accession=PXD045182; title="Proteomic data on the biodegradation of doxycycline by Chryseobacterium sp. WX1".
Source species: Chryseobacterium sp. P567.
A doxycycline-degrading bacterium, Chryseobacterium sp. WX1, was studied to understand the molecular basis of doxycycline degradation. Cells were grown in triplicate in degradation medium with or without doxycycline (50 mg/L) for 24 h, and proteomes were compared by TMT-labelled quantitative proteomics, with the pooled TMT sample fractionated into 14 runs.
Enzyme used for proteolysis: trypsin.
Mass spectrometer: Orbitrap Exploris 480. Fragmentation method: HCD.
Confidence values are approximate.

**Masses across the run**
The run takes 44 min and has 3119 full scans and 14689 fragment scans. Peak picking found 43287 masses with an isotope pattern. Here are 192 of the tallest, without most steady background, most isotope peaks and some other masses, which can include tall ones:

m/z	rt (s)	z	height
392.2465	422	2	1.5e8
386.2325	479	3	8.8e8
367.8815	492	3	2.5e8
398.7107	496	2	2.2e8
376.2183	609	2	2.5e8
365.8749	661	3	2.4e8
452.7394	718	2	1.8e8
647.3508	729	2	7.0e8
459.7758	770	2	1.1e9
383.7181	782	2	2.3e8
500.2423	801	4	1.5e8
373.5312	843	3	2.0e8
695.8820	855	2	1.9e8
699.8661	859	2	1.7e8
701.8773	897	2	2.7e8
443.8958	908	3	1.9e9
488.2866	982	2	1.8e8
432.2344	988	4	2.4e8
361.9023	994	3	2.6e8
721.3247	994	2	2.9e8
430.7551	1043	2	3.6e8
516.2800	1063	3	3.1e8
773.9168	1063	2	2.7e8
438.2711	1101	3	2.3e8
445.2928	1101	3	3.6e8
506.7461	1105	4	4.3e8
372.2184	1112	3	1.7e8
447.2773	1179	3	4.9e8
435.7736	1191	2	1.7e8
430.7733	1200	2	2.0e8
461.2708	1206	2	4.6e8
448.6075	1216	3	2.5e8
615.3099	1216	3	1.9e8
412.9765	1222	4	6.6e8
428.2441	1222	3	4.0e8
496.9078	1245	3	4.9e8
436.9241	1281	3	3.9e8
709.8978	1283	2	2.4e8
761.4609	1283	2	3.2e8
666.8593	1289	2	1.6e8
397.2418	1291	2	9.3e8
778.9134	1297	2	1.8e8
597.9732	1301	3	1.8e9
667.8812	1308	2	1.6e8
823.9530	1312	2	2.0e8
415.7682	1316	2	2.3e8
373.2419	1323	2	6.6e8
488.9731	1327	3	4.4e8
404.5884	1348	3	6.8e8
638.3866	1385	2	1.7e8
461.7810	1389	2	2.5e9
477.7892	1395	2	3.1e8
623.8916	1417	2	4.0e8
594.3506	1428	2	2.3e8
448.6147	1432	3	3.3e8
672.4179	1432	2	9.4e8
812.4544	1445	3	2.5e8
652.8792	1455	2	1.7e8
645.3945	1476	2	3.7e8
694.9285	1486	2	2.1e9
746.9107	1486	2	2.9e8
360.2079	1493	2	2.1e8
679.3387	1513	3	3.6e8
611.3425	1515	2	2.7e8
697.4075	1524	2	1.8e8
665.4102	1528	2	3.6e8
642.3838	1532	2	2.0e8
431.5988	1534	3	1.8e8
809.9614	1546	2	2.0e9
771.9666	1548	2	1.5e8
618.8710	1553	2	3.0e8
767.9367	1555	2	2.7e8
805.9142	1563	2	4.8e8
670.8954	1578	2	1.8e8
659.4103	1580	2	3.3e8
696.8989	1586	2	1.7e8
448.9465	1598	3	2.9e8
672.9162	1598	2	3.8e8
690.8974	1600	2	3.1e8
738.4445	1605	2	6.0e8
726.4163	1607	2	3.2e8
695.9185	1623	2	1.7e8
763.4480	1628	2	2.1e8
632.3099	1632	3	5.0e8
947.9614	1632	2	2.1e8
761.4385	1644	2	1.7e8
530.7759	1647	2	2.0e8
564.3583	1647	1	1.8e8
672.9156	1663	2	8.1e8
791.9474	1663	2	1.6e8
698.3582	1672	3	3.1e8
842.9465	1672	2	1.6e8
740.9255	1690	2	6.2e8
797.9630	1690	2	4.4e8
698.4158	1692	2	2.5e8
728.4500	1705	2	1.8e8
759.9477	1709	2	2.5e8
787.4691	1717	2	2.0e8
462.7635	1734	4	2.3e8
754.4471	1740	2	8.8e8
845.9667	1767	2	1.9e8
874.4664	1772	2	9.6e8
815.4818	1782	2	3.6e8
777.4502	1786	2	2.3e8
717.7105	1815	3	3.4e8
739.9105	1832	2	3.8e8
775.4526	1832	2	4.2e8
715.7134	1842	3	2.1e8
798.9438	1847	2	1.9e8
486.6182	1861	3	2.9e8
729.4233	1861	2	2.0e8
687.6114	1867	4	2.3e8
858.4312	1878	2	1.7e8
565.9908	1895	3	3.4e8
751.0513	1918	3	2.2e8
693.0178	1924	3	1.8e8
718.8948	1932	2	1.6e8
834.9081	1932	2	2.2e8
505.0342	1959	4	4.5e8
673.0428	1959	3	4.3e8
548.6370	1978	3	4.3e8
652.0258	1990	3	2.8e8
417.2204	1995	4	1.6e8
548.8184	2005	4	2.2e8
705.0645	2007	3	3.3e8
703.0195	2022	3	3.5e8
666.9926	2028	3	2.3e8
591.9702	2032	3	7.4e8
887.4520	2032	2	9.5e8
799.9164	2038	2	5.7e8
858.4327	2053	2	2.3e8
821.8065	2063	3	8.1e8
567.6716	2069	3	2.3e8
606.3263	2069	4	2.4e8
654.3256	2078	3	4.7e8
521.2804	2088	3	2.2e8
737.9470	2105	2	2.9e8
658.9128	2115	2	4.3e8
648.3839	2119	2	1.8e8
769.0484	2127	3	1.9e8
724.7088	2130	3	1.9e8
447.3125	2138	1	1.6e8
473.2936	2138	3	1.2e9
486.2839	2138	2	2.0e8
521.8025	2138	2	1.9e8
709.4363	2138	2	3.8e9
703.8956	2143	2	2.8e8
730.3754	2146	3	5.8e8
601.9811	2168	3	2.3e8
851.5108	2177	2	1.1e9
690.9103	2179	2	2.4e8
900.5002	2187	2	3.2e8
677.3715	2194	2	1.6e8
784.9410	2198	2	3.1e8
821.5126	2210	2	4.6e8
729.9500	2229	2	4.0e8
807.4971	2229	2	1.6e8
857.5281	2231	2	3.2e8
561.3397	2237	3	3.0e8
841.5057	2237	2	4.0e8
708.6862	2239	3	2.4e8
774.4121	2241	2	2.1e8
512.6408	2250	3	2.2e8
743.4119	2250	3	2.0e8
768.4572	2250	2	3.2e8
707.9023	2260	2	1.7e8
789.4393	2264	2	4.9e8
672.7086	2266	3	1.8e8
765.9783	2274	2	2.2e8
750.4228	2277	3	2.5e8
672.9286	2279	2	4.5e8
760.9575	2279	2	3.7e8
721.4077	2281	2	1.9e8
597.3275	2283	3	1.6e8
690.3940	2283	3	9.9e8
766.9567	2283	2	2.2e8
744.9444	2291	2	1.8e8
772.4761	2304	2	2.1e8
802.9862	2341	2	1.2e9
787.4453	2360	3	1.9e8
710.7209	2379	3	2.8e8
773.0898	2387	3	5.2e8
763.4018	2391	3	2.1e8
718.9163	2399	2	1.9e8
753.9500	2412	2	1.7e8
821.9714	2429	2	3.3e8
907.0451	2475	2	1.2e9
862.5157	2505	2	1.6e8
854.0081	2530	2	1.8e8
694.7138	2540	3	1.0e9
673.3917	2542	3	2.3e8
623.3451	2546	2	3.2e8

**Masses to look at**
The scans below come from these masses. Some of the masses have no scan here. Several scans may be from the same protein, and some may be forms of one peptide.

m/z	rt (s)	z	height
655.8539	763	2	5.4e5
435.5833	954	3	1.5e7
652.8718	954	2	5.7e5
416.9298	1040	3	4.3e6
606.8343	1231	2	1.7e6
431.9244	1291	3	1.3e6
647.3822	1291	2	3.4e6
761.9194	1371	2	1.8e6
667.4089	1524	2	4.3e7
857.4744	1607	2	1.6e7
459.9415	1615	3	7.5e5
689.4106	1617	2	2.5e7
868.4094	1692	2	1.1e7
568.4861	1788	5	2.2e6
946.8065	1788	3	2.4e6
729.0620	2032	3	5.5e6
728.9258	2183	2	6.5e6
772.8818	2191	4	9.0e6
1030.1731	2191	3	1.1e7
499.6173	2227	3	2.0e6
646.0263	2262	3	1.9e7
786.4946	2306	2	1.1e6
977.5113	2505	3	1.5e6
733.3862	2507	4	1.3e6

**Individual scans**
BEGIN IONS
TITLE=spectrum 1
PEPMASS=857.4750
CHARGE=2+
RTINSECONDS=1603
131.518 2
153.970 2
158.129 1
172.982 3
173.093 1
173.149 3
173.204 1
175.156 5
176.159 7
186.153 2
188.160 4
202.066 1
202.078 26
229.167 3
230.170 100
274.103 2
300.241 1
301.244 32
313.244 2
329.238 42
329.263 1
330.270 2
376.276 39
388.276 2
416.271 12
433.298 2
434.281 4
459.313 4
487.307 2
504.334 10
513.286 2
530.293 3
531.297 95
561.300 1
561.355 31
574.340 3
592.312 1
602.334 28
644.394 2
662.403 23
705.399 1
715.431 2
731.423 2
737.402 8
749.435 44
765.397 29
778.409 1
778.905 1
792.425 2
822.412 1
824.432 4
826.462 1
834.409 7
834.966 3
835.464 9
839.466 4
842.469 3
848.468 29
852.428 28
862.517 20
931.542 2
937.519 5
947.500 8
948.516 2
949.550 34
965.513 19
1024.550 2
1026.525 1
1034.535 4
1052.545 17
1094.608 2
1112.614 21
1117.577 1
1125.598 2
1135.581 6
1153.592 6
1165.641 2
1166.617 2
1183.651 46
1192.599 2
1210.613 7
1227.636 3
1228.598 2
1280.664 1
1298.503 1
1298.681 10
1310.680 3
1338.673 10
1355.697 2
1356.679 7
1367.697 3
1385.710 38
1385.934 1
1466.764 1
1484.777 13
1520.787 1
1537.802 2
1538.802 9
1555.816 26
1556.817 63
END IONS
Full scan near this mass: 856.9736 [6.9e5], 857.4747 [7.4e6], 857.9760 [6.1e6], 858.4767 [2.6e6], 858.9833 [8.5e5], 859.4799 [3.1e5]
Proposed sequence: [+229.1629]-VSDAYSLSTGQK[+229.1629]
How sure: 99%
Identified fragments: 230.170 -> whole tag | 274.103 -> int. SDA | 301.244 -> a(1) | 329.238 -> b(1) | 376.276 -> y(1) | 388.276 -> a(2) | 416.271 -> b(2) | 487.307 -> y(2)-NH3 | 504.334 -> y(2) | 513.286 -> b(3)-H2O | 531.297 -> b(3) | 561.355 -> y(3) | 574.340 -> a(4) | 602.334 -> b(4) | 644.394 -> y(4)-H2O | 662.403 -> y(4) | 731.423 -> y(5)-H2O | 737.402 -> a(5) | 749.435 -> y(5) | 765.397 -> b(5) | 824.432 -> a(6) | 848.468 -> precursor-H2O++ | 852.428 -> b(6) | 862.517 -> y(6) | 931.542 -> y(7)-H2O | 937.519 -> a(7) | 947.500 -> b(7)-H2O | 949.550 -> y(7) | 965.513 -> b(7) | 1024.550 -> a(8) | 1034.535 -> b(8)-H2O | 1052.545 -> b(8) | 1094.608 -> y(8)-H2O | 1112.614 -> y(8) | 1125.598 -> a(9) | 1135.581 -> b(9)-H2O | 1153.592 -> b(9) | 1165.641 -> y(9)-H2O | 1166.617 -> y(9)-NH3 | 1183.651 -> y(9) | 1192.599 -> b(10)-H2O | 1210.613 -> b(10) | 1280.664 -> y(10)-H2O | 1298.681 -> y(10) | 1310.680 -> a(11) | 1338.673 -> b(11) | 1367.697 -> y(11)-H2O | 1385.710 -> y(11)

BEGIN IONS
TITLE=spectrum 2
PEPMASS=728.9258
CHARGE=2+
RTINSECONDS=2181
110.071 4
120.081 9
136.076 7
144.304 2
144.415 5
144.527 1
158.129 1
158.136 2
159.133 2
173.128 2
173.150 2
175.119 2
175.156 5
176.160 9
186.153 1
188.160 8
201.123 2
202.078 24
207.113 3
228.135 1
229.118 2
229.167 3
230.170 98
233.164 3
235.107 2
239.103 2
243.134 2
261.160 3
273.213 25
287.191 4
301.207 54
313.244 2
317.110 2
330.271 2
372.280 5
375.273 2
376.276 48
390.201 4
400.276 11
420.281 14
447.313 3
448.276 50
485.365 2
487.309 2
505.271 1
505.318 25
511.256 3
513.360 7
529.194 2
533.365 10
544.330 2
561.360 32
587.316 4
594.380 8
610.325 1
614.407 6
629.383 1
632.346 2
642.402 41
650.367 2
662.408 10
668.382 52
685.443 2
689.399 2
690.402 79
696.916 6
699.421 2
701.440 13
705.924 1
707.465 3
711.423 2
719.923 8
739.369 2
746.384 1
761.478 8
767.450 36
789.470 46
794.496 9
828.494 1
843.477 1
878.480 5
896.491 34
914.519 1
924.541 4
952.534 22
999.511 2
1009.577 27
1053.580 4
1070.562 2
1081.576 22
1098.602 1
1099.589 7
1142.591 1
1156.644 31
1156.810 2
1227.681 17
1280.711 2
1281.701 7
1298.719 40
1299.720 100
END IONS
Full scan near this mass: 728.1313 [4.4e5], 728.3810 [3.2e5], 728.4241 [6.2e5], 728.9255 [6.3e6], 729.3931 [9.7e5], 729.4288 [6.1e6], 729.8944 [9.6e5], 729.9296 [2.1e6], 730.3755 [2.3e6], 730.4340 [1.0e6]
Proposed sequence: [+229.1629]-AFLEVYEK[+229.1629]
How sure: 99%
Identified fragments: 120.081 -> F immonium | 136.076 -> Y immonium | 201.123 -> int. EV-CO | 229.118 -> int. EV | 230.170 -> whole tag | 233.164 -> int. FL-CO | 243.134 -> int. LE | 261.160 -> int. FL | 273.213 -> a(1) | 301.207 -> b(1) | 376.276 -> y(1) | 390.201 -> int. FLE | 420.281 -> a(2) | 448.276 -> b(2) | 487.309 -> y(2)-H2O | 505.318 -> y(2) | 533.365 -> a(3) | 561.360 -> b(3) | 650.367 -> y(3)-H2O | 662.408 -> a(4) | 668.382 -> y(3) | 690.402 -> b(4) | 719.923 -> precursor-H2O++ | 761.478 -> a(5) | 767.450 -> y(4) | 789.470 -> b(5) | 878.480 -> y(5)-H2O | 896.491 -> y(5) | 924.541 -> a(6) | 952.534 -> b(6) | 1009.577 -> y(6) | 1053.580 -> a(7) | 1081.576 -> b(7) | 1156.644 -> y(7)

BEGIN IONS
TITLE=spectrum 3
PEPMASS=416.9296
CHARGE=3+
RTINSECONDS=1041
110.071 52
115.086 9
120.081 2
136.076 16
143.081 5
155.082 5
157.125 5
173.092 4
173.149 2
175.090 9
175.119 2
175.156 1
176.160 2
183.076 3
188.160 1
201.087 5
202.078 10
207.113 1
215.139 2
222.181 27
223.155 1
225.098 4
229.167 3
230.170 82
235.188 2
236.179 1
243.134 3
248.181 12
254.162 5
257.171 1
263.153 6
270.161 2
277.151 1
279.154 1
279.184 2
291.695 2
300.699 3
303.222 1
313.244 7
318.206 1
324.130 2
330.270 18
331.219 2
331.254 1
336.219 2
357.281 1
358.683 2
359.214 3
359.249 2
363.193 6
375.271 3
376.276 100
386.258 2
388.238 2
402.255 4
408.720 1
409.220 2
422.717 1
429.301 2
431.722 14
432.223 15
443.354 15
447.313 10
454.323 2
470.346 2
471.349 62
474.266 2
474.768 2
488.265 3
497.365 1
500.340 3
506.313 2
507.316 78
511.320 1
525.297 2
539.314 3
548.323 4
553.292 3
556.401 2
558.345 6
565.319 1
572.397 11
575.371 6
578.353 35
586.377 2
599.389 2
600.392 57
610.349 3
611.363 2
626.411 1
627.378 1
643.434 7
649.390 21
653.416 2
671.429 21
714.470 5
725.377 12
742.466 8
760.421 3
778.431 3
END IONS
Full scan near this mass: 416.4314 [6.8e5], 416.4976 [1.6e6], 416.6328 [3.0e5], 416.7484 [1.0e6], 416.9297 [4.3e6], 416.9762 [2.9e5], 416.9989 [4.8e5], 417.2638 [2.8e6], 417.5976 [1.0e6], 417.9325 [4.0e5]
Proposed sequence: K[+229.1629]LEAAMK[+229.1629]
How sure: 55%
Identified fragments: 115.086 -> int. AA-CO | 143.081 -> int. AA | 173.092 -> int. EA-CO | 183.076 -> int. EA-H2O | 201.087 -> int. EA | 215.139 -> int. LE-CO | 230.170 -> whole tag | 236.179 -> b(2)++ | 243.134 -> int. LE | 254.162 -> y(2)++ | 291.695 -> b(3)-H2O++ | 300.699 -> b(3)++ | 330.270 -> a(1) | 336.219 -> b(4)++ | 359.249 -> y(1)-NH3 | 376.276 -> y(1) | 443.354 -> a(2) | 454.323 -> b(2)-NH3 | 471.349 -> b(2) | 507.316 -> y(2) | 572.397 -> a(3) | 578.353 -> y(3) | 600.392 -> b(3) | 643.434 -> a(4) | 649.390 -> y(4) | 653.416 -> b(4)-H2O | 671.429 -> b(4) | 714.470 -> a(5) | 742.466 -> b(5) | 760.421 -> y(5)-H2O | 778.431 -> y(5)

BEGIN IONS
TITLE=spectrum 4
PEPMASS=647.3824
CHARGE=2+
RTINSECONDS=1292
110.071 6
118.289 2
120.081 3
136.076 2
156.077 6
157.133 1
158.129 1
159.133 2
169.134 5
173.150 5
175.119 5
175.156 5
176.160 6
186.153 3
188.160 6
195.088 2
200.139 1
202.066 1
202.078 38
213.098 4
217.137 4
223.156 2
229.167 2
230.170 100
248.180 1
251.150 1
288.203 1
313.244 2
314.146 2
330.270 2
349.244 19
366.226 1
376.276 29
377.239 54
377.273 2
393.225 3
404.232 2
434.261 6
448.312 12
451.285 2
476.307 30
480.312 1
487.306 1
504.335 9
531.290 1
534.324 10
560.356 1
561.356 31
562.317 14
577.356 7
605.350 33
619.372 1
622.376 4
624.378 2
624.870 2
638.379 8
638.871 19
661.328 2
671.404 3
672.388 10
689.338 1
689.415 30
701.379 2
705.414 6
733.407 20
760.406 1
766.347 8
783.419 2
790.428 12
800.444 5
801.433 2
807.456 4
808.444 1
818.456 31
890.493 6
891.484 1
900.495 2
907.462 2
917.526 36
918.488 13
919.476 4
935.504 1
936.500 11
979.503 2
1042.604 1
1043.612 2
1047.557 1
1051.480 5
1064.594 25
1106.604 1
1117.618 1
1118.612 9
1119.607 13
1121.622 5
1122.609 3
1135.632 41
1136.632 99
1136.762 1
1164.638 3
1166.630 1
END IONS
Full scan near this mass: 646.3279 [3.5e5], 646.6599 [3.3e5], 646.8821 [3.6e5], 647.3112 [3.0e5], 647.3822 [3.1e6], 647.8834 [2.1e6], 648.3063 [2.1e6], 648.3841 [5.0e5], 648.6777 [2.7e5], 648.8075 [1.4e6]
Proposed sequence: [+229.1629]-FVEQGQK[+229.1629]
How sure: 99%
Identified fragments: 120.081 -> F immonium | 230.170 -> whole tag | 314.146 -> int. QGQ | 349.244 -> a(1) | 376.276 -> y(1) | 377.239 -> b(1) | 448.312 -> a(2) | 476.307 -> b(2) | 487.306 -> y(2)-NH3 | 504.335 -> y(2) | 561.356 -> y(3) | 577.356 -> a(3) | 605.350 -> b(3) | 638.379 -> precursor-H2O++ | 638.871 -> precursor-NH3++ | 671.404 -> y(4)-H2O | 672.388 -> y(4)-NH3 | 689.415 -> y(4) | 705.414 -> a(4) | 733.407 -> b(4) | 790.428 -> b(5) | 800.444 -> y(5)-H2O | 801.433 -> y(5)-NH3 | 818.456 -> y(5) | 890.493 -> a(6) | 917.526 -> y(6) | 918.488 -> b(6)

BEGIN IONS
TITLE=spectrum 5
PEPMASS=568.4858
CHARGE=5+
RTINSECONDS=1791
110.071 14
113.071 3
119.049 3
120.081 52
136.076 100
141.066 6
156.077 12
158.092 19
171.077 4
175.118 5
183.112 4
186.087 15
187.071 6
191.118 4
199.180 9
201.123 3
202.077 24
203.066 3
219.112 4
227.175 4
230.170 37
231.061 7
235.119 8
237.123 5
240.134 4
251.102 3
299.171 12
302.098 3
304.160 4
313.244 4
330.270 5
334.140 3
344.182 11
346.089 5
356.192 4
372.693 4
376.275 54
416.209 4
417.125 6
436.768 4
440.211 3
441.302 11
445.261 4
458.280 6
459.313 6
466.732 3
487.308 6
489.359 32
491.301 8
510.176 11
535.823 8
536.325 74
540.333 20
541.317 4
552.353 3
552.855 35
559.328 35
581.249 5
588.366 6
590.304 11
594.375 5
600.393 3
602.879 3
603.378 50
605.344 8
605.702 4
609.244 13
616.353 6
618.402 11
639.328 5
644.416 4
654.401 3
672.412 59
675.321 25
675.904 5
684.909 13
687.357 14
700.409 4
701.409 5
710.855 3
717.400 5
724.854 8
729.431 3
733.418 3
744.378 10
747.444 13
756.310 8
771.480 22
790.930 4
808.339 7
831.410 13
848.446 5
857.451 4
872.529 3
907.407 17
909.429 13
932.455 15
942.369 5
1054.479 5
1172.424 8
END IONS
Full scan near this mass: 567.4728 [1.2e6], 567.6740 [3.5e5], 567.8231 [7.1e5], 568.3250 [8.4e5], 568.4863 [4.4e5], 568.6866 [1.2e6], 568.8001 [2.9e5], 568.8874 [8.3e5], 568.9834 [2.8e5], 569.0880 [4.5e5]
Proposed sequence: NALPHC[+57.0215]DVFADDDYTK[+229.1629]EEIK[+229.1629]
How sure: 99%
Identified fragments: 110.071 -> H immonium | 120.081 -> F immonium | 136.076 -> Y immonium | 158.092 -> a(2) | 186.087 -> b(2) | 187.071 -> int. AD | 191.118 -> int. FA-CO | 203.066 -> int. DD-CO | 219.112 -> int. FA | 230.170 -> whole tag | 231.061 -> int. DD | 235.119 -> int. PH | 299.171 -> b(3) | 302.098 -> int. ADD | 334.140 -> int. FAD | 346.089 -> int. DDD | 376.275 -> y(1) | 417.125 -> int. ADDD | 441.302 -> int. TK[+229.1629]-H2O | 459.313 -> int. TK[+229.1629] | 487.308 -> int. K[+229.1629]E | 489.359 -> y(2) | 510.176 -> int. PHC[+57.0215]D | 552.855 -> y(5)++ | 594.375 -> y(6)-H2O++ | 600.393 -> y(3)-H2O | 603.378 -> y(6)++ | 609.244 -> int. PHC[+57.0215]DV | 616.353 -> int. K[+229.1629]EE | 618.402 -> y(3) | 675.904 -> y(7)-H2O++ | 684.909 -> y(7)++ | 717.400 -> int. TK[+229.1629]EE | 729.431 -> y(4)-H2O | 733.418 -> y(8)-H2O++ | 747.444 -> y(4) | 756.310 -> int. PHC[+57.0215]DVF | 790.930 -> y(9)-H2O++ | 808.339 -> b(7) | 848.446 -> y(10)-H2O++ | 857.451 -> y(10)++ | 907.407 -> b(8) | 1054.479 -> b(9)

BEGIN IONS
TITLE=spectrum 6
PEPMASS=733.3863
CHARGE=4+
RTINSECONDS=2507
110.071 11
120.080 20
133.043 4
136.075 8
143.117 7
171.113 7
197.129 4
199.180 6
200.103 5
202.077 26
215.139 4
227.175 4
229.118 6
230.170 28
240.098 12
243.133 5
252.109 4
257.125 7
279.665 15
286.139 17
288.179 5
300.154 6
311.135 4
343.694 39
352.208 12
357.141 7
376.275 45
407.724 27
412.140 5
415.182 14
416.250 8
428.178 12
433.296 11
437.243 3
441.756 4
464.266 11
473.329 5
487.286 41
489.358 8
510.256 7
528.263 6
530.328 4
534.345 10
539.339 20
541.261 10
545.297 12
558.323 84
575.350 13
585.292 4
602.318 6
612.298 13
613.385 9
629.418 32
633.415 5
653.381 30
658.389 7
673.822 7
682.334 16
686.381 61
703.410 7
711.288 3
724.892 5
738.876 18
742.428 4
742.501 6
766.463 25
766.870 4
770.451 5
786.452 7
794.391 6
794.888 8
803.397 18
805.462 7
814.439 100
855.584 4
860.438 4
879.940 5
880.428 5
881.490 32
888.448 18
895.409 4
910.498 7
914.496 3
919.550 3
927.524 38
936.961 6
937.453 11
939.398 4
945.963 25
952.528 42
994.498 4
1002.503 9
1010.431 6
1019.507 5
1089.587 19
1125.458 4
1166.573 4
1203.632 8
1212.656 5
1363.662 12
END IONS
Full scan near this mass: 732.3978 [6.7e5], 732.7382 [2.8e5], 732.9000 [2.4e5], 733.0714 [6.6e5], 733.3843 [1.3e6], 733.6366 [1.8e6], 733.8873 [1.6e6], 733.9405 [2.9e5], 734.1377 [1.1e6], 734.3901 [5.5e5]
Proposed sequence: [+229.1629]-WAAQQLIDGIEIC[+57.0215]NHADINYK[+229.1629]
How sure: 99%
Identified fragments: 110.071 -> H immonium | 133.043 -> C(cam) immonium | 136.075 -> Y immonium | 143.117 -> int. GI-CO | 171.113 -> int. GI | 199.180 -> int. LI-CO | 200.103 -> int. AQ | 215.139 -> int. IE-CO | 227.175 -> int. LI | 229.118 -> int. ID | 230.170 -> whole tag | 243.133 -> int. IE | 252.109 -> int. NH | 257.125 -> int. QQ | 286.139 -> int. IDG | 300.154 -> int. GIE | 376.275 -> y(1) | 412.140 -> int. C[+57.0215]NH | 415.182 -> int. DGIE | 416.250 -> b(1) | 487.286 -> b(2) | 530.328 -> a(3) | 539.339 -> y(2) | 545.297 -> y(7)++ | 558.323 -> b(3) | 602.318 -> y(8)++ | 653.381 -> y(3) | 658.389 -> a(4) | 673.822 -> y(9)-NH3++ | 682.334 -> y(9)++ | 686.381 -> b(4) | 738.876 -> y(10)++ | 766.463 -> y(4) | 794.391 -> y(11)-H2O++ | 794.888 -> y(11)-NH3++ | 803.397 -> y(11)++ | 814.439 -> b(5) | 879.940 -> y(13)-NH3++ | 881.490 -> y(5) | 888.448 -> y(13)++ | 910.498 -> b(6)-NH3 | 927.524 -> b(6) | 936.961 -> y(14)-H2O++ | 937.453 -> y(14)-NH3++ | 945.963 -> y(14)++ | 952.528 -> y(6) | 1002.503 -> y(15)++ | 1089.587 -> y(7) | 1203.632 -> y(8) | 1212.656 -> b(9) | 1363.662 -> y(9)

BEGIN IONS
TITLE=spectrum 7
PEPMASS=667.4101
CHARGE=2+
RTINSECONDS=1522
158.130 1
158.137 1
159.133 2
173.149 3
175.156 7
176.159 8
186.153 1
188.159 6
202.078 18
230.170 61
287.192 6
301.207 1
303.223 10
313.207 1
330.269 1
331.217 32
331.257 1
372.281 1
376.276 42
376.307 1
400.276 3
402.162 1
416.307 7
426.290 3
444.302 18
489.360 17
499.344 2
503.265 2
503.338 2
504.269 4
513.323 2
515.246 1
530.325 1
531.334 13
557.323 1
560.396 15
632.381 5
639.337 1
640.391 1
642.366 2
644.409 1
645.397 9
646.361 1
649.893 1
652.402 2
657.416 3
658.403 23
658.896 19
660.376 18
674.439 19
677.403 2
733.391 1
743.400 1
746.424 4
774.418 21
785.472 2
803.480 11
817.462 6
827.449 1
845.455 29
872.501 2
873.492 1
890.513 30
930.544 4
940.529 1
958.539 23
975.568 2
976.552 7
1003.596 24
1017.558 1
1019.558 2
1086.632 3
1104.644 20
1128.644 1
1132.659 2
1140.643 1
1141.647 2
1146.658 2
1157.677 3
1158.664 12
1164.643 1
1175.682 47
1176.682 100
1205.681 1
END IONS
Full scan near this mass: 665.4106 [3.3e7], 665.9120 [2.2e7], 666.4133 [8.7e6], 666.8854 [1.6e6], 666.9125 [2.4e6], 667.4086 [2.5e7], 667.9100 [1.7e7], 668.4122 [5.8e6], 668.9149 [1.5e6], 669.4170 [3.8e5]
Proposed sequence: [+229.1629]-TLSENALK[+229.1629]
How sure: 98%
Identified fragments: 230.170 -> whole tag | 303.223 -> a(1) | 331.217 -> b(1) | 376.276 -> y(1) | 402.162 -> int. SENA | 416.307 -> a(2) | 426.290 -> b(2)-H2O | 444.302 -> b(2) | 489.360 -> y(2) | 503.338 -> a(3) | 513.323 -> b(3)-H2O | 531.334 -> b(3) | 560.396 -> y(3) | 632.381 -> a(4) | 642.366 -> b(4)-H2O | 657.416 -> y(4)-NH3 | 658.403 -> precursor-H2O++ | 658.896 -> precursor-NH3++ | 660.376 -> b(4) | 674.439 -> y(4) | 746.424 -> a(5) | 774.418 -> b(5) | 785.472 -> y(5)-H2O | 803.480 -> y(5) | 817.462 -> a(6) | 827.449 -> b(6)-H2O | 845.455 -> b(6) | 872.501 -> y(6)-H2O | 873.492 -> y(6)-NH3 | 890.513 -> y(6) | 930.544 -> a(7) | 940.529 -> b(7)-H2O | 958.539 -> b(7) | 1003.596 -> y(7)

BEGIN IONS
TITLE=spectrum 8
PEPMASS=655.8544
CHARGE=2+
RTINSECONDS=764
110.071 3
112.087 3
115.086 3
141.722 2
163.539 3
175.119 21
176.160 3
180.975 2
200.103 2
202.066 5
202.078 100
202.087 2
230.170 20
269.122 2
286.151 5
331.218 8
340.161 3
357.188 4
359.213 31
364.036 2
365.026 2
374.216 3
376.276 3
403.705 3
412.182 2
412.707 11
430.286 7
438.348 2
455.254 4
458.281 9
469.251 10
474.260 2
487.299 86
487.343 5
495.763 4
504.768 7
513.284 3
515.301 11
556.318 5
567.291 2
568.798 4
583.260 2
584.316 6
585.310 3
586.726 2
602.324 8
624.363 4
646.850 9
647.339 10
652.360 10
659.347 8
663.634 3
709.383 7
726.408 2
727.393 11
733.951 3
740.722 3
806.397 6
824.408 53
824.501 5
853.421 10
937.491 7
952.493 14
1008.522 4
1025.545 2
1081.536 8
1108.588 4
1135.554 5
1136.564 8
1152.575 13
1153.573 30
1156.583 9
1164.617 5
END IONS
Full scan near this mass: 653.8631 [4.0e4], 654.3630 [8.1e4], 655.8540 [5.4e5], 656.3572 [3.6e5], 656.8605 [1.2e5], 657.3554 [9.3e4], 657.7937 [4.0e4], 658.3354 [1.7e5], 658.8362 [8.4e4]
Proposed sequence: [+229.1629]-EVGHGN[+0.9840]LAQR
How sure: 99%
Identified fragments: 110.071 -> H immonium | 112.087 -> R-NH3 immonium | 175.119 -> y(1) | 200.103 -> int. AQ | 230.170 -> whole tag | 286.151 -> y(2)-NH3 | 331.218 -> a(1) | 357.188 -> y(3)-NH3 | 359.213 -> b(1) | 374.216 -> y(3) | 403.705 -> b(6)-H2O++ | 412.707 -> b(6)++ | 430.286 -> a(2) | 458.281 -> b(2) | 469.251 -> b(7)++ | 487.299 -> y(4) | 495.763 -> b(8)-H2O++ | 504.768 -> b(8)++ | 515.301 -> b(3) | 568.798 -> b(9)++ | 602.324 -> y(5) | 624.363 -> a(4) | 646.850 -> precursor-H2O++ | 647.339 -> precursor-NH3++ | 652.360 -> b(4) | 659.347 -> y(6) | 709.383 -> b(5) | 806.397 -> b(6)-H2O | 824.408 -> b(6) | 853.421 -> y(8) | 937.491 -> b(7) | 952.493 -> y(9) | 1008.522 -> b(8)

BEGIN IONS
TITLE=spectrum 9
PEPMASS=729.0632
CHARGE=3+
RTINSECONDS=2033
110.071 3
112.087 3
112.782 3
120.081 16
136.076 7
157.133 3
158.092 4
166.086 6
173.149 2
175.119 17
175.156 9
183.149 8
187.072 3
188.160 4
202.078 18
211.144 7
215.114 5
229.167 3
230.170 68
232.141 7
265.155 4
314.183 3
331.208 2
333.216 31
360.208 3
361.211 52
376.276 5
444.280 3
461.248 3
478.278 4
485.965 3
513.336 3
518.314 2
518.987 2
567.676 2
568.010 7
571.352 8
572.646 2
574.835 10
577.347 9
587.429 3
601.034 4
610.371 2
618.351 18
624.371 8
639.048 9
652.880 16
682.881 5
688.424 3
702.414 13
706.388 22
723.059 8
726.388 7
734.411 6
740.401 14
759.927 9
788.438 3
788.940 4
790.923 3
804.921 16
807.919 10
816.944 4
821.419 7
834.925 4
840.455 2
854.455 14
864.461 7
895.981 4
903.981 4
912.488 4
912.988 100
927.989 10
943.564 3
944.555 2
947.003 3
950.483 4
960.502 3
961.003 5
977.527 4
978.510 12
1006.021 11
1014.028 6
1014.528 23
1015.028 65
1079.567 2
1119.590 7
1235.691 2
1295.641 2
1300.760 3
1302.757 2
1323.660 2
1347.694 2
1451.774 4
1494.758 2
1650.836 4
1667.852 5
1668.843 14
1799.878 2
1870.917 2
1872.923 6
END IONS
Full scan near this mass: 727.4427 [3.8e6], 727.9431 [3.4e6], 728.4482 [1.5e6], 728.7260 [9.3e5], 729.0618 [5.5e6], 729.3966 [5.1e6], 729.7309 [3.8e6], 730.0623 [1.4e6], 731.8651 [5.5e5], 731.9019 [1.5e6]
Proposed sequence: [+229.1629]-MPLYSEGK[+229.1629]DEVFVGR
How sure: 99%
Identified fragments: 112.087 -> R-NH3 immonium | 120.081 -> F immonium | 136.076 -> Y immonium | 158.092 -> y(1)-NH3 | 175.119 -> y(1) | 183.149 -> int. PL-CO | 187.072 -> int. EG | 211.144 -> int. PL | 215.114 -> y(2)-NH3 | 230.170 -> whole tag | 232.141 -> y(2) | 314.183 -> y(3)-NH3 | 331.208 -> y(3) | 333.216 -> a(1) | 361.211 -> b(1) | 461.248 -> y(4)-NH3 | 478.278 -> y(4) | 571.352 -> b(3) | 577.347 -> y(5) | 618.351 -> y(9)++ | 682.881 -> b(8)++ | 706.388 -> y(6) | 723.059 -> precursor-H2O+++ | 726.388 -> y(11)++ | 734.411 -> b(4) | 740.401 -> b(9)++ | 804.921 -> b(10)++ | 807.919 -> y(12)++ | 821.419 -> y(7) | 854.455 -> b(11)++ | 864.461 -> y(13)++ | 903.981 -> y(14)-H2O++ | 912.988 -> y(14)++ | 927.989 -> b(12)++ | 950.483 -> b(6) | 977.527 -> b(13)++ | 1235.691 -> y(9) | 1451.774 -> y(11)

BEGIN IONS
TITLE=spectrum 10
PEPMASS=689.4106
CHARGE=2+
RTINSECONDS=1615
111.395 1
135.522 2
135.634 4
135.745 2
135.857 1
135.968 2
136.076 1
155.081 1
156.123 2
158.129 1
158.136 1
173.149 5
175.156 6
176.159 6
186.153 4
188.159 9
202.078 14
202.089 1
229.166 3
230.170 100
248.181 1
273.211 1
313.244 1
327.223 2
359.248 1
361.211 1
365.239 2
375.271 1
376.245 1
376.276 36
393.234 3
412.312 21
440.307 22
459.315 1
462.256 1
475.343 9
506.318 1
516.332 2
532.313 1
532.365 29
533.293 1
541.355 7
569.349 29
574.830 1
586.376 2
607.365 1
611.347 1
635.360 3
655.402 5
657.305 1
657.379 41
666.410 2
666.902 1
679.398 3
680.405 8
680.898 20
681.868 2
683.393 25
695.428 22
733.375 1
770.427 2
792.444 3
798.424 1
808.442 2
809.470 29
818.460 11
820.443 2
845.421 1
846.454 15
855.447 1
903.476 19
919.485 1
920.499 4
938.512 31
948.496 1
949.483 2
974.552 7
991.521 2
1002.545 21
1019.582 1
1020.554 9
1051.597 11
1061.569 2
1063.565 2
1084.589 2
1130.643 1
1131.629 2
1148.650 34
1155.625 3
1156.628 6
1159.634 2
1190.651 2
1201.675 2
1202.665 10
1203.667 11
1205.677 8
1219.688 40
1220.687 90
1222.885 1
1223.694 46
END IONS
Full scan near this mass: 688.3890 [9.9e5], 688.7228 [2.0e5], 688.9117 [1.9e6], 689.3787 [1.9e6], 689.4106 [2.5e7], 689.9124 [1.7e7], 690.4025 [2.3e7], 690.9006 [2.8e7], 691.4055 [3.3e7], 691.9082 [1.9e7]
Proposed sequence: [+229.1629]-PIENYGVK[+229.1629]
How sure: 99%
Identified fragments: 136.076 -> Y immonium | 230.170 -> whole tag | 327.223 -> b(1) | 359.248 -> y(1)-NH3 | 376.276 -> y(1) | 412.312 -> a(2) | 440.307 -> b(2) | 475.343 -> y(2) | 532.365 -> y(3) | 541.355 -> a(3) | 569.349 -> b(3) | 655.402 -> a(4) | 680.405 -> precursor-H2O++ | 680.898 -> precursor-NH3++ | 683.393 -> b(4) | 695.428 -> y(4) | 792.444 -> y(5)-NH3 | 809.470 -> y(5) | 818.460 -> a(5) | 846.454 -> b(5) | 903.476 -> b(6) | 920.499 -> y(6)-H2O | 938.512 -> y(6) | 974.552 -> a(7) | 1002.545 -> b(7) | 1051.597 -> y(7)

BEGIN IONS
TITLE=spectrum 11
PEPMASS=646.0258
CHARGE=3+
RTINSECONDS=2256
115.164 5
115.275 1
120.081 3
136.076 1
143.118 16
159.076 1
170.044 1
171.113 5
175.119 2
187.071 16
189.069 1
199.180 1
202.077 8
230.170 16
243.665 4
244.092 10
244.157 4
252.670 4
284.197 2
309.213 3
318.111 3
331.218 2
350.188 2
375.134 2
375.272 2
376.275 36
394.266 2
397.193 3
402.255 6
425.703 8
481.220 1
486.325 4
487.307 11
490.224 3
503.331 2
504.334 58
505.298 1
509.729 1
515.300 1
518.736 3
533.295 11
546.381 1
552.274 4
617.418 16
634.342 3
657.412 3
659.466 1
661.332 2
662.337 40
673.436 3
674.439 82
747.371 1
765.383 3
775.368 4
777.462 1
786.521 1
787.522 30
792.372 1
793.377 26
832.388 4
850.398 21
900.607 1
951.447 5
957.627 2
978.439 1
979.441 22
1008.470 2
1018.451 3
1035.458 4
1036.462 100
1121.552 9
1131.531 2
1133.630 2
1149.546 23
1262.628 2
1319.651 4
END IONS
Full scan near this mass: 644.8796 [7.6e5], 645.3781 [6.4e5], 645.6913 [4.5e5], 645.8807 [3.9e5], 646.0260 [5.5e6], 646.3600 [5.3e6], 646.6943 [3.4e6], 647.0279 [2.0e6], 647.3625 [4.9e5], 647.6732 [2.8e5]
Proposed sequence: [+229.1629]-TAMEMGEGIIGIQK[+229.1629]
How sure: 65%
Next best: [+229.1629]-TAMEMGEGLIGIQK[+229.1629] (35%)
Identified fragments under the best match: 143.118 -> int. GI-CO | 159.076 -> int. GE-CO | 171.113 -> int. GI | 187.071 -> int. GE | 189.069 -> int. MG | 230.170 -> whole tag | 244.092 -> int. GEG | 244.157 -> y(2)-NH3++ | 252.670 -> y(2)++ | 284.197 -> int. GII | 309.213 -> y(3)++ | 318.111 -> int. EMG | 331.218 -> b(1) | 375.134 -> int. MGEG | 376.275 -> y(1) | 394.266 -> y(5)++ | 402.255 -> b(2) | 486.325 -> y(2)-H2O | 487.307 -> y(2)-NH3 | 504.334 -> y(2) | 505.298 -> a(3) | 533.295 -> b(3) | 617.418 -> y(3) | 634.342 -> a(4) | 657.412 -> y(4)-NH3 | 662.337 -> b(4) | 674.439 -> y(4) | 765.383 -> a(5) | 775.368 -> b(5)-H2O | 787.522 -> y(5) | 793.377 -> b(5) | 832.388 -> b(6)-H2O | 850.398 -> b(6) | 900.607 -> y(6) | 951.447 -> a(7) | 957.627 -> y(7) | 979.441 -> b(7) | 1008.470 -> a(8) | 1018.451 -> b(8)-H2O | 1036.462 -> b(8) | 1121.552 -> a(9) | 1131.531 -> b(9)-H2O | 1149.546 -> b(9) | 1262.628 -> b(10) | 1319.651 -> b(11)

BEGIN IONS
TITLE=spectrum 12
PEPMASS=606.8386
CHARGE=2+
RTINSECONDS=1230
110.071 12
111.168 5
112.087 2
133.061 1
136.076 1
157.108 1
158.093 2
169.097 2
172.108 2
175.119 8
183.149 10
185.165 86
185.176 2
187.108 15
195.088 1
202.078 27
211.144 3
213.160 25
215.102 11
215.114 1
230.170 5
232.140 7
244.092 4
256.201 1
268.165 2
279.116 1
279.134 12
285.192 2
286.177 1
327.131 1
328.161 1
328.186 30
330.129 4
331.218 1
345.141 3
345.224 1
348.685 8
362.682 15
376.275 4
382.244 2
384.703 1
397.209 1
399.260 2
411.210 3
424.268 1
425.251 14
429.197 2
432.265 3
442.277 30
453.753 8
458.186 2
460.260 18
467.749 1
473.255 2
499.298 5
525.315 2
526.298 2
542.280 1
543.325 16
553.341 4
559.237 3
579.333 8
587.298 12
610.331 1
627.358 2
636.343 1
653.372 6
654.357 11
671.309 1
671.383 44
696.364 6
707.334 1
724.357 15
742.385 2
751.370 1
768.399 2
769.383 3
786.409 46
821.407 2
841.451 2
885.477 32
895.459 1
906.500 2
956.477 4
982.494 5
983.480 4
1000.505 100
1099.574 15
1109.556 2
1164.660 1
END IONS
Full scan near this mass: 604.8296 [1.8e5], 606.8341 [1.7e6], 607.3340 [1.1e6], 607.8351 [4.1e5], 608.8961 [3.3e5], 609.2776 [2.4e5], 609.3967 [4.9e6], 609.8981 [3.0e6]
Proposed sequence: IVDVDQTPIGR
How sure: 90%
Identified fragments: 112.087 -> R-NH3 immonium | 157.108 -> y(1)-H2O | 158.093 -> y(1)-NH3 | 175.119 -> y(1) | 183.149 -> int. PI-CO | 185.165 -> a(2) | 187.108 -> int. VD-CO | 211.144 -> int. PI | 213.160 -> b(2) | 215.102 -> int. VD | 215.114 -> y(2)-NH3 | 232.140 -> y(2) | 244.092 -> int. DQ | 268.165 -> int. PIG | 327.131 -> int. DQT-H2O | 328.186 -> b(3) | 330.129 -> int. DVD | 345.141 -> int. DQT | 345.224 -> y(3) | 384.703 -> y(7)-H2O++ | 424.268 -> y(4)-H2O | 425.251 -> y(4)-NH3 | 429.197 -> int. VDVD | 442.277 -> y(4) | 458.186 -> int. DVDQ | 525.315 -> y(5)-H2O | 526.298 -> y(5)-NH3 | 542.280 -> b(5) | 543.325 -> y(5) | 653.372 -> y(6)-H2O | 654.357 -> y(6)-NH3 | 671.383 -> y(6) | 768.399 -> y(7)-H2O | 769.383 -> y(7)-NH3 | 786.409 -> y(7) | 885.477 -> y(8) | 982.494 -> y(9)-H2O | 983.480 -> y(9)-NH3 | 1000.505 -> y(9) | 1099.574 -> y(10)

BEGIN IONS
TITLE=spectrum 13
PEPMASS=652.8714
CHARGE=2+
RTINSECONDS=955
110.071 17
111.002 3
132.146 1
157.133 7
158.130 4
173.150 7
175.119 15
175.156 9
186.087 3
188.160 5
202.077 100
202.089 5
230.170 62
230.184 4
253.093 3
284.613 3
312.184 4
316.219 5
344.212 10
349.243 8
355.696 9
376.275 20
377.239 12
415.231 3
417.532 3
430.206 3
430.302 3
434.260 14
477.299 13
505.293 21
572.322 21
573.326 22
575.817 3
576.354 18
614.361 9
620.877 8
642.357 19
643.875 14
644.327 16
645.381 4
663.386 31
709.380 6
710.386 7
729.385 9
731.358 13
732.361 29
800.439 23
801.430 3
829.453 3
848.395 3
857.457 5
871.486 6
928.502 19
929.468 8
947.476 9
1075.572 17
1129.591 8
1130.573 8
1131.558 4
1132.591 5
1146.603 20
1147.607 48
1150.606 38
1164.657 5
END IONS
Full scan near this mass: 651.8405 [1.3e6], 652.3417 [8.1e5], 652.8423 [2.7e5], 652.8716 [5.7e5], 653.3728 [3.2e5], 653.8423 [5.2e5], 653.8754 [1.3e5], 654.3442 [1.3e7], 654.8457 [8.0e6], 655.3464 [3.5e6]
Proposed sequence: [+229.1629]-FGAHSAEK[+229.1629]
How sure: 99%
Identified fragments: 110.071 -> H immonium | 230.170 -> whole tag | 349.243 -> a(1) | 376.275 -> y(1) | 377.239 -> b(1) | 434.260 -> b(2) | 477.299 -> a(3) | 505.293 -> b(3) | 576.354 -> y(3) | 614.361 -> a(4) | 642.357 -> b(4) | 645.381 -> y(4)-H2O | 663.386 -> y(4) | 729.385 -> b(5) | 871.486 -> y(6) | 928.502 -> y(7) | 929.468 -> b(7)

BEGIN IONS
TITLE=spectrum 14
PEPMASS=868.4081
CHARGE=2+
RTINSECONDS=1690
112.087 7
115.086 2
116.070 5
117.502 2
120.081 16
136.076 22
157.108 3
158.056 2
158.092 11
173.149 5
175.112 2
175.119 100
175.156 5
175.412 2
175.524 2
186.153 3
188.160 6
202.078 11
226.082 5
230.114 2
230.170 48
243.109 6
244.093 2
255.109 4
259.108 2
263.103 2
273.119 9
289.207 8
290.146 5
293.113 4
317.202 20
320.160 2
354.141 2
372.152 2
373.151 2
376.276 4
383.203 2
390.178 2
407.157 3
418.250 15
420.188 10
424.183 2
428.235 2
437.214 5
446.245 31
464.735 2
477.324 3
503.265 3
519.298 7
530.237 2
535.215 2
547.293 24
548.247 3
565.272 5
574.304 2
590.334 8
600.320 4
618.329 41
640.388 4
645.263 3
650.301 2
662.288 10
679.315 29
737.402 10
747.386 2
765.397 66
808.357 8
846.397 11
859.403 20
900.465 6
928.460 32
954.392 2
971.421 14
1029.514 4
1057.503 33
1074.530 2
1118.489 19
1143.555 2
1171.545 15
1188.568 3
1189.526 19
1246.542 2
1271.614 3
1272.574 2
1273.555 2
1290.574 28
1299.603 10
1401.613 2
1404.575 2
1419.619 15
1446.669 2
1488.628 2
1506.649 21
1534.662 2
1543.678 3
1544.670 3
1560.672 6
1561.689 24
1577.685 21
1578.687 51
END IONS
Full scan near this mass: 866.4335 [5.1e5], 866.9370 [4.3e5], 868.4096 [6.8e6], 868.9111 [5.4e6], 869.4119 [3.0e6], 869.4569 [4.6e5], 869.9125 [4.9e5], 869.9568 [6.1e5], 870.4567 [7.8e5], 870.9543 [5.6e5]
Proposed sequence: [+229.1629]-SETAFYENQFDR
How sure: 99%
Identified fragments: 112.087 -> R-NH3 immonium | 120.081 -> F immonium | 136.076 -> Y immonium | 157.108 -> y(1)-H2O | 158.092 -> y(1)-NH3 | 175.119 -> y(1) | 226.082 -> int. EN-H2O | 230.170 -> whole tag | 243.109 -> int. NQ | 244.093 -> int. EN | 263.103 -> int. FD | 273.119 -> y(2)-NH3 | 289.207 -> a(1) | 290.146 -> y(2) | 293.113 -> int. YE | 317.202 -> b(1) | 320.160 -> int. TAF | 354.141 -> int. ENQ-H2O | 372.152 -> int. ENQ | 390.178 -> int. NQF | 407.157 -> int. YEN | 418.250 -> a(2) | 420.188 -> y(3)-NH3 | 428.235 -> b(2)-H2O | 437.214 -> y(3) | 446.245 -> b(2) | 519.298 -> a(3) | 535.215 -> int. YENQ | 547.293 -> b(3) | 548.247 -> y(4)-NH3 | 565.272 -> y(4) | 590.334 -> a(4) | 600.320 -> b(4)-H2O | 618.329 -> b(4) | 662.288 -> y(5)-NH3 | 679.315 -> y(5) | 737.402 -> a(5) | 747.386 -> b(5)-H2O | 765.397 -> b(5) | 808.357 -> y(6) | 859.403 -> precursor-H2O++ | 900.465 -> a(6) | 928.460 -> b(6) | 954.392 -> y(7)-NH3 | 971.421 -> y(7) | 1029.514 -> a(7) | 1057.503 -> b(7) | 1118.489 -> y(8) | 1143.555 -> a(8) | 1171.545 -> b(8) | 1189.526 -> y(9) | 1271.614 -> a(9) | 1272.574 -> y(10)-H2O | 1273.555 -> y(10)-NH3 | 1290.574 -> y(10) | 1299.603 -> b(9) | 1401.613 -> y(11)-H2O | 1419.619 -> y(11) | 1446.669 -> b(10) | 1543.678 -> b(11)-H2O | 1544.670 -> b(11)-NH3 | 1561.689 -> b(11)

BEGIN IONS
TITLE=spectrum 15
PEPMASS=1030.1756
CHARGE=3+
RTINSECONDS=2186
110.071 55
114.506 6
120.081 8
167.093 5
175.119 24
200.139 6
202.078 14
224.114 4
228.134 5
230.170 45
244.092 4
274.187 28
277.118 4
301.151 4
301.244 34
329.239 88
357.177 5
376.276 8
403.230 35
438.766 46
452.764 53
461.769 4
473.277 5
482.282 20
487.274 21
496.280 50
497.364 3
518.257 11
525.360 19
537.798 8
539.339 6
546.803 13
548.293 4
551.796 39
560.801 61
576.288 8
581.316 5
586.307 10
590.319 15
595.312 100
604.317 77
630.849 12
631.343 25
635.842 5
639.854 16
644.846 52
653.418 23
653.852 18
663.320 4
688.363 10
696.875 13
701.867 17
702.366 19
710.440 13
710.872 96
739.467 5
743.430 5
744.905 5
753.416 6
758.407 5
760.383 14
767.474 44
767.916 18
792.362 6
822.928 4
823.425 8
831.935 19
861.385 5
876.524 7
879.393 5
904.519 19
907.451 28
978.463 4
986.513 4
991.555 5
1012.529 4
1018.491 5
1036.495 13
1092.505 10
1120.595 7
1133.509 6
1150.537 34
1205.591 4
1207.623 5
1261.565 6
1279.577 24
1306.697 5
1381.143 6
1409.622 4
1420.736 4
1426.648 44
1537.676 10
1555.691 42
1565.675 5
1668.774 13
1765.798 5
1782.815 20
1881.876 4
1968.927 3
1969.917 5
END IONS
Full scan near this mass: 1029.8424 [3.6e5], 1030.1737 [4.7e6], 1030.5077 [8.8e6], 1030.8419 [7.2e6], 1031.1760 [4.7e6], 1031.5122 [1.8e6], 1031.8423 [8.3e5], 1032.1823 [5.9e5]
Proposed sequence: [+229.1629]-VPVQGGHSESVNIEFENEFELDEVR
How sure: 99%
Identified fragments: 110.071 -> H immonium | 120.081 -> F immonium | 175.119 -> y(1) | 200.139 -> int. VQ-CO | 228.134 -> int. VQ | 230.170 -> whole tag | 244.092 -> int. EN | 274.187 -> y(2) | 277.118 -> int. EF | 301.151 -> int. SVN | 301.244 -> a(1) | 329.239 -> b(1) | 357.177 -> int. NIE | 403.230 -> y(3) | 452.764 -> b(7)++ | 487.274 -> b(8)-H2O++ | 496.280 -> b(8)++ | 497.364 -> a(3) | 518.257 -> y(4) | 525.360 -> b(3) | 551.796 -> b(9)-H2O++ | 560.801 -> b(9)++ | 576.288 -> int. PVQGGH | 595.312 -> b(10)-H2O++ | 604.317 -> b(10)++ | 631.343 -> y(5) | 644.846 -> b(11)-H2O++ | 653.418 -> b(4) | 653.852 -> b(11)++ | 701.867 -> b(12)-H2O++ | 702.366 -> b(12)-NH3++ | 710.440 -> b(5) | 710.872 -> b(12)++ | 758.407 -> b(13)-H2O++ | 760.383 -> y(6) | 822.928 -> b(14)-H2O++ | 823.425 -> b(14)-NH3++ | 831.935 -> b(14)++ | 876.524 -> a(7) | 904.519 -> b(7) | 907.451 -> y(7) | 991.555 -> b(8) | 1018.491 -> y(8)-H2O | 1036.495 -> y(8) | 1120.595 -> b(9) | 1133.509 -> y(9)-NH3 | 1150.537 -> y(9) | 1207.623 -> b(10) | 1261.565 -> y(10)-H2O | 1279.577 -> y(10) | 1306.697 -> b(11) | 1409.622 -> y(11)-NH3 | 1420.736 -> b(12) | 1426.648 -> y(11) | 1537.676 -> y(12)-H2O | 1555.691 -> y(12) | 1668.774 -> y(13) | 1765.798 -> y(14)-NH3 | 1782.815 -> y(14) | 1881.876 -> y(15) | 1968.927 -> y(16) | 1969.917 -> y(16) isotope

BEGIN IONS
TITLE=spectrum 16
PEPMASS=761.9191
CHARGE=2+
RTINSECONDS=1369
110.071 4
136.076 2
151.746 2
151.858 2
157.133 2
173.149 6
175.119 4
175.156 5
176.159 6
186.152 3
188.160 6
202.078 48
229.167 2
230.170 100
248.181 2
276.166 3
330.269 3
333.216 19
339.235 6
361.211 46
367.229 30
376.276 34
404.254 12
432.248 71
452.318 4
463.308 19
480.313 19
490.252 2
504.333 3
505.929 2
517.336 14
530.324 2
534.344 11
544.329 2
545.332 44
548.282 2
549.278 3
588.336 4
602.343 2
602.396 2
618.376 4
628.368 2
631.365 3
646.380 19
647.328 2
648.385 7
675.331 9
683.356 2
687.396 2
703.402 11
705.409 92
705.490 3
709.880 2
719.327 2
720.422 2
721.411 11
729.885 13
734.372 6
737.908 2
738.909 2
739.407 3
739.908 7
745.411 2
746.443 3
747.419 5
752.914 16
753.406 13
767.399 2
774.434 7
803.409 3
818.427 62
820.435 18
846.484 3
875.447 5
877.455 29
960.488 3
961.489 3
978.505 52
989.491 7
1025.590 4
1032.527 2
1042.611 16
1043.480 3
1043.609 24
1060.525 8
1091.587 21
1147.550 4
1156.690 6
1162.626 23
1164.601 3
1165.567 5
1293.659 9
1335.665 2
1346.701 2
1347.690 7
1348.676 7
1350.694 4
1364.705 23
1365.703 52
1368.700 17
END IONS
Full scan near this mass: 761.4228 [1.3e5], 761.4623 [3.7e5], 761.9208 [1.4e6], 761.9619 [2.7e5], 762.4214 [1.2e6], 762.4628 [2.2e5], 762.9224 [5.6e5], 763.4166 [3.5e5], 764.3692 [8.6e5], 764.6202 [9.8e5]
Proposed sequence: [+229.1629]-MAITGN[+0.9840]GNASK[+229.1629]
How sure: 99%
Identified fragments: 230.170 -> whole tag | 333.216 -> a(1) | 361.211 -> b(1) | 376.276 -> y(1) | 404.254 -> a(2) | 432.248 -> b(2) | 463.308 -> y(2) | 517.336 -> a(3) | 534.344 -> y(3) | 545.332 -> b(3) | 628.368 -> b(4)-H2O | 631.365 -> y(4)-NH3 | 646.380 -> b(4) | 648.385 -> y(4) | 687.396 -> y(5)-H2O | 703.402 -> b(5) | 705.409 -> y(5) | 752.914 -> precursor-H2O++ | 753.406 -> precursor-NH3++ | 803.409 -> y(6)-NH3 | 818.427 -> b(6) | 820.435 -> y(6) | 875.447 -> b(7) | 877.455 -> y(7) | 960.488 -> y(8)-H2O | 961.489 -> y(8)-H2O isotope | 978.505 -> y(8) | 989.491 -> b(8) | 1032.527 -> a(9) | 1060.525 -> b(9) | 1091.587 -> y(9) | 1162.626 -> y(10)

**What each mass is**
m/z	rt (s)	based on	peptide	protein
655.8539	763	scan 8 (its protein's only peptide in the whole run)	[+229.1629]-EVGHGN[+0.9840]LAQR	pnp (rests on one peptide)
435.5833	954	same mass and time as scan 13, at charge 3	[+229.1629]-FGAHSAEK[+229.1629]	glgB
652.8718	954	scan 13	[+229.1629]-FGAHSAEK[+229.1629]	glgB
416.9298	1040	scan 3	K[+229.1629]LEAAMK[+229.1629] (uncertain)	Iron-sulfur cluster carrier protein (A0A0N0IUN5), if the peptide is right
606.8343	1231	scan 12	IVDVDQTPIGR	uvrA
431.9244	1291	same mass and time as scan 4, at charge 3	[+229.1629]-FVEQGQK[+229.1629]	dnaX
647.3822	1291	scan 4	[+229.1629]-FVEQGQK[+229.1629]	dnaX
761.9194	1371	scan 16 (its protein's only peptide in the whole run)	[+229.1629]-MAITGN[+0.9840]GNASK[+229.1629]	ruvC (rests on one peptide)
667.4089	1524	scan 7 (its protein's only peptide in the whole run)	[+229.1629]-TLSENALK[+229.1629]	HTH cro/C1-type domain-containing protein (A0A411DNR7) (rests on one peptide)
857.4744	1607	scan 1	[+229.1629]-VSDAYSLSTGQK[+229.1629]	uvrA
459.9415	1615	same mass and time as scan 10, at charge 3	[+229.1629]-PIENYGVK[+229.1629]	Iron-sulfur cluster carrier protein (A0A0N0IUN5)
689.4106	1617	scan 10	[+229.1629]-PIENYGVK[+229.1629]	Iron-sulfur cluster carrier protein (A0A0N0IUN5)
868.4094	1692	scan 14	[+229.1629]-SETAFYENQFDR	glgB
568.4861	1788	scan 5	NALPHC[+57.0215]DVFADDDYTK[+229.1629]EEIK[+229.1629]	asd
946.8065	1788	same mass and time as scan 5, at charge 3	NALPHC[+57.0215]DVFADDDYTK[+229.1629]EEIK[+229.1629]	asd
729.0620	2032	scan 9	[+229.1629]-MPLYSEGK[+229.1629]DEVFVGR	asd
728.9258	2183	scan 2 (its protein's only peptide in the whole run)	[+229.1629]-AFLEVYEK[+229.1629]	DUF4303 domain-containing protein (A0A411DQ26) (rests on one peptide)
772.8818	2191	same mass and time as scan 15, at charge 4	[+229.1629]-VPVQGGHSESVNIEFENEFELDEVR	asd
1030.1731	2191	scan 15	[+229.1629]-VPVQGGHSESVNIEFENEFELDEVR	asd
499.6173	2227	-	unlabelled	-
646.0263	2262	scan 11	[+229.1629]-TAMEMGEGIIGIQK[+229.1629] (I or L uncertain)	uvrA
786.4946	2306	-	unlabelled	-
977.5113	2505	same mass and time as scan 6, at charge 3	[+229.1629]-WAAQQLIDGIEIC[+57.0215]NHADINYK[+229.1629]	dnaX
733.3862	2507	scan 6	[+229.1629]-WAAQQLIDGIEIC[+57.0215]NHADINYK[+229.1629]	dnaX

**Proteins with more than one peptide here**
- Scans 1, 11 and 12: 3 peptides of UvrABC system protein A (uvrA, A0A411DID4, Chryseobacterium indologenes). These scans cover residues 119-130, 228-241 and 687-697 of its 943 residues.
- Scans 4 and 6: 2 peptides of DNA polymerase III subunit gamma/tau (dnaX, A0A1Z3VZI7, Chryseobacterium indologenes). These scans cover residues 303-330 of its 361 residues.
- Scans 5, 9 and 15: 3 peptides of Aspartate-semialdehyde dehydrogenase (asd, A0AAD0YXN7, Chryseobacterium indologenes). These scans cover residues 187-206, 229-253 and 275-289 of its 330 residues.
- Scans 13 and 14: 2 peptides of 1,4-alpha-glucan branching enzyme GlgB (glgB, A0A411DKY0, Chryseobacterium indologenes). These scans cover residues 31-38 and 522-533 of its 649 residues.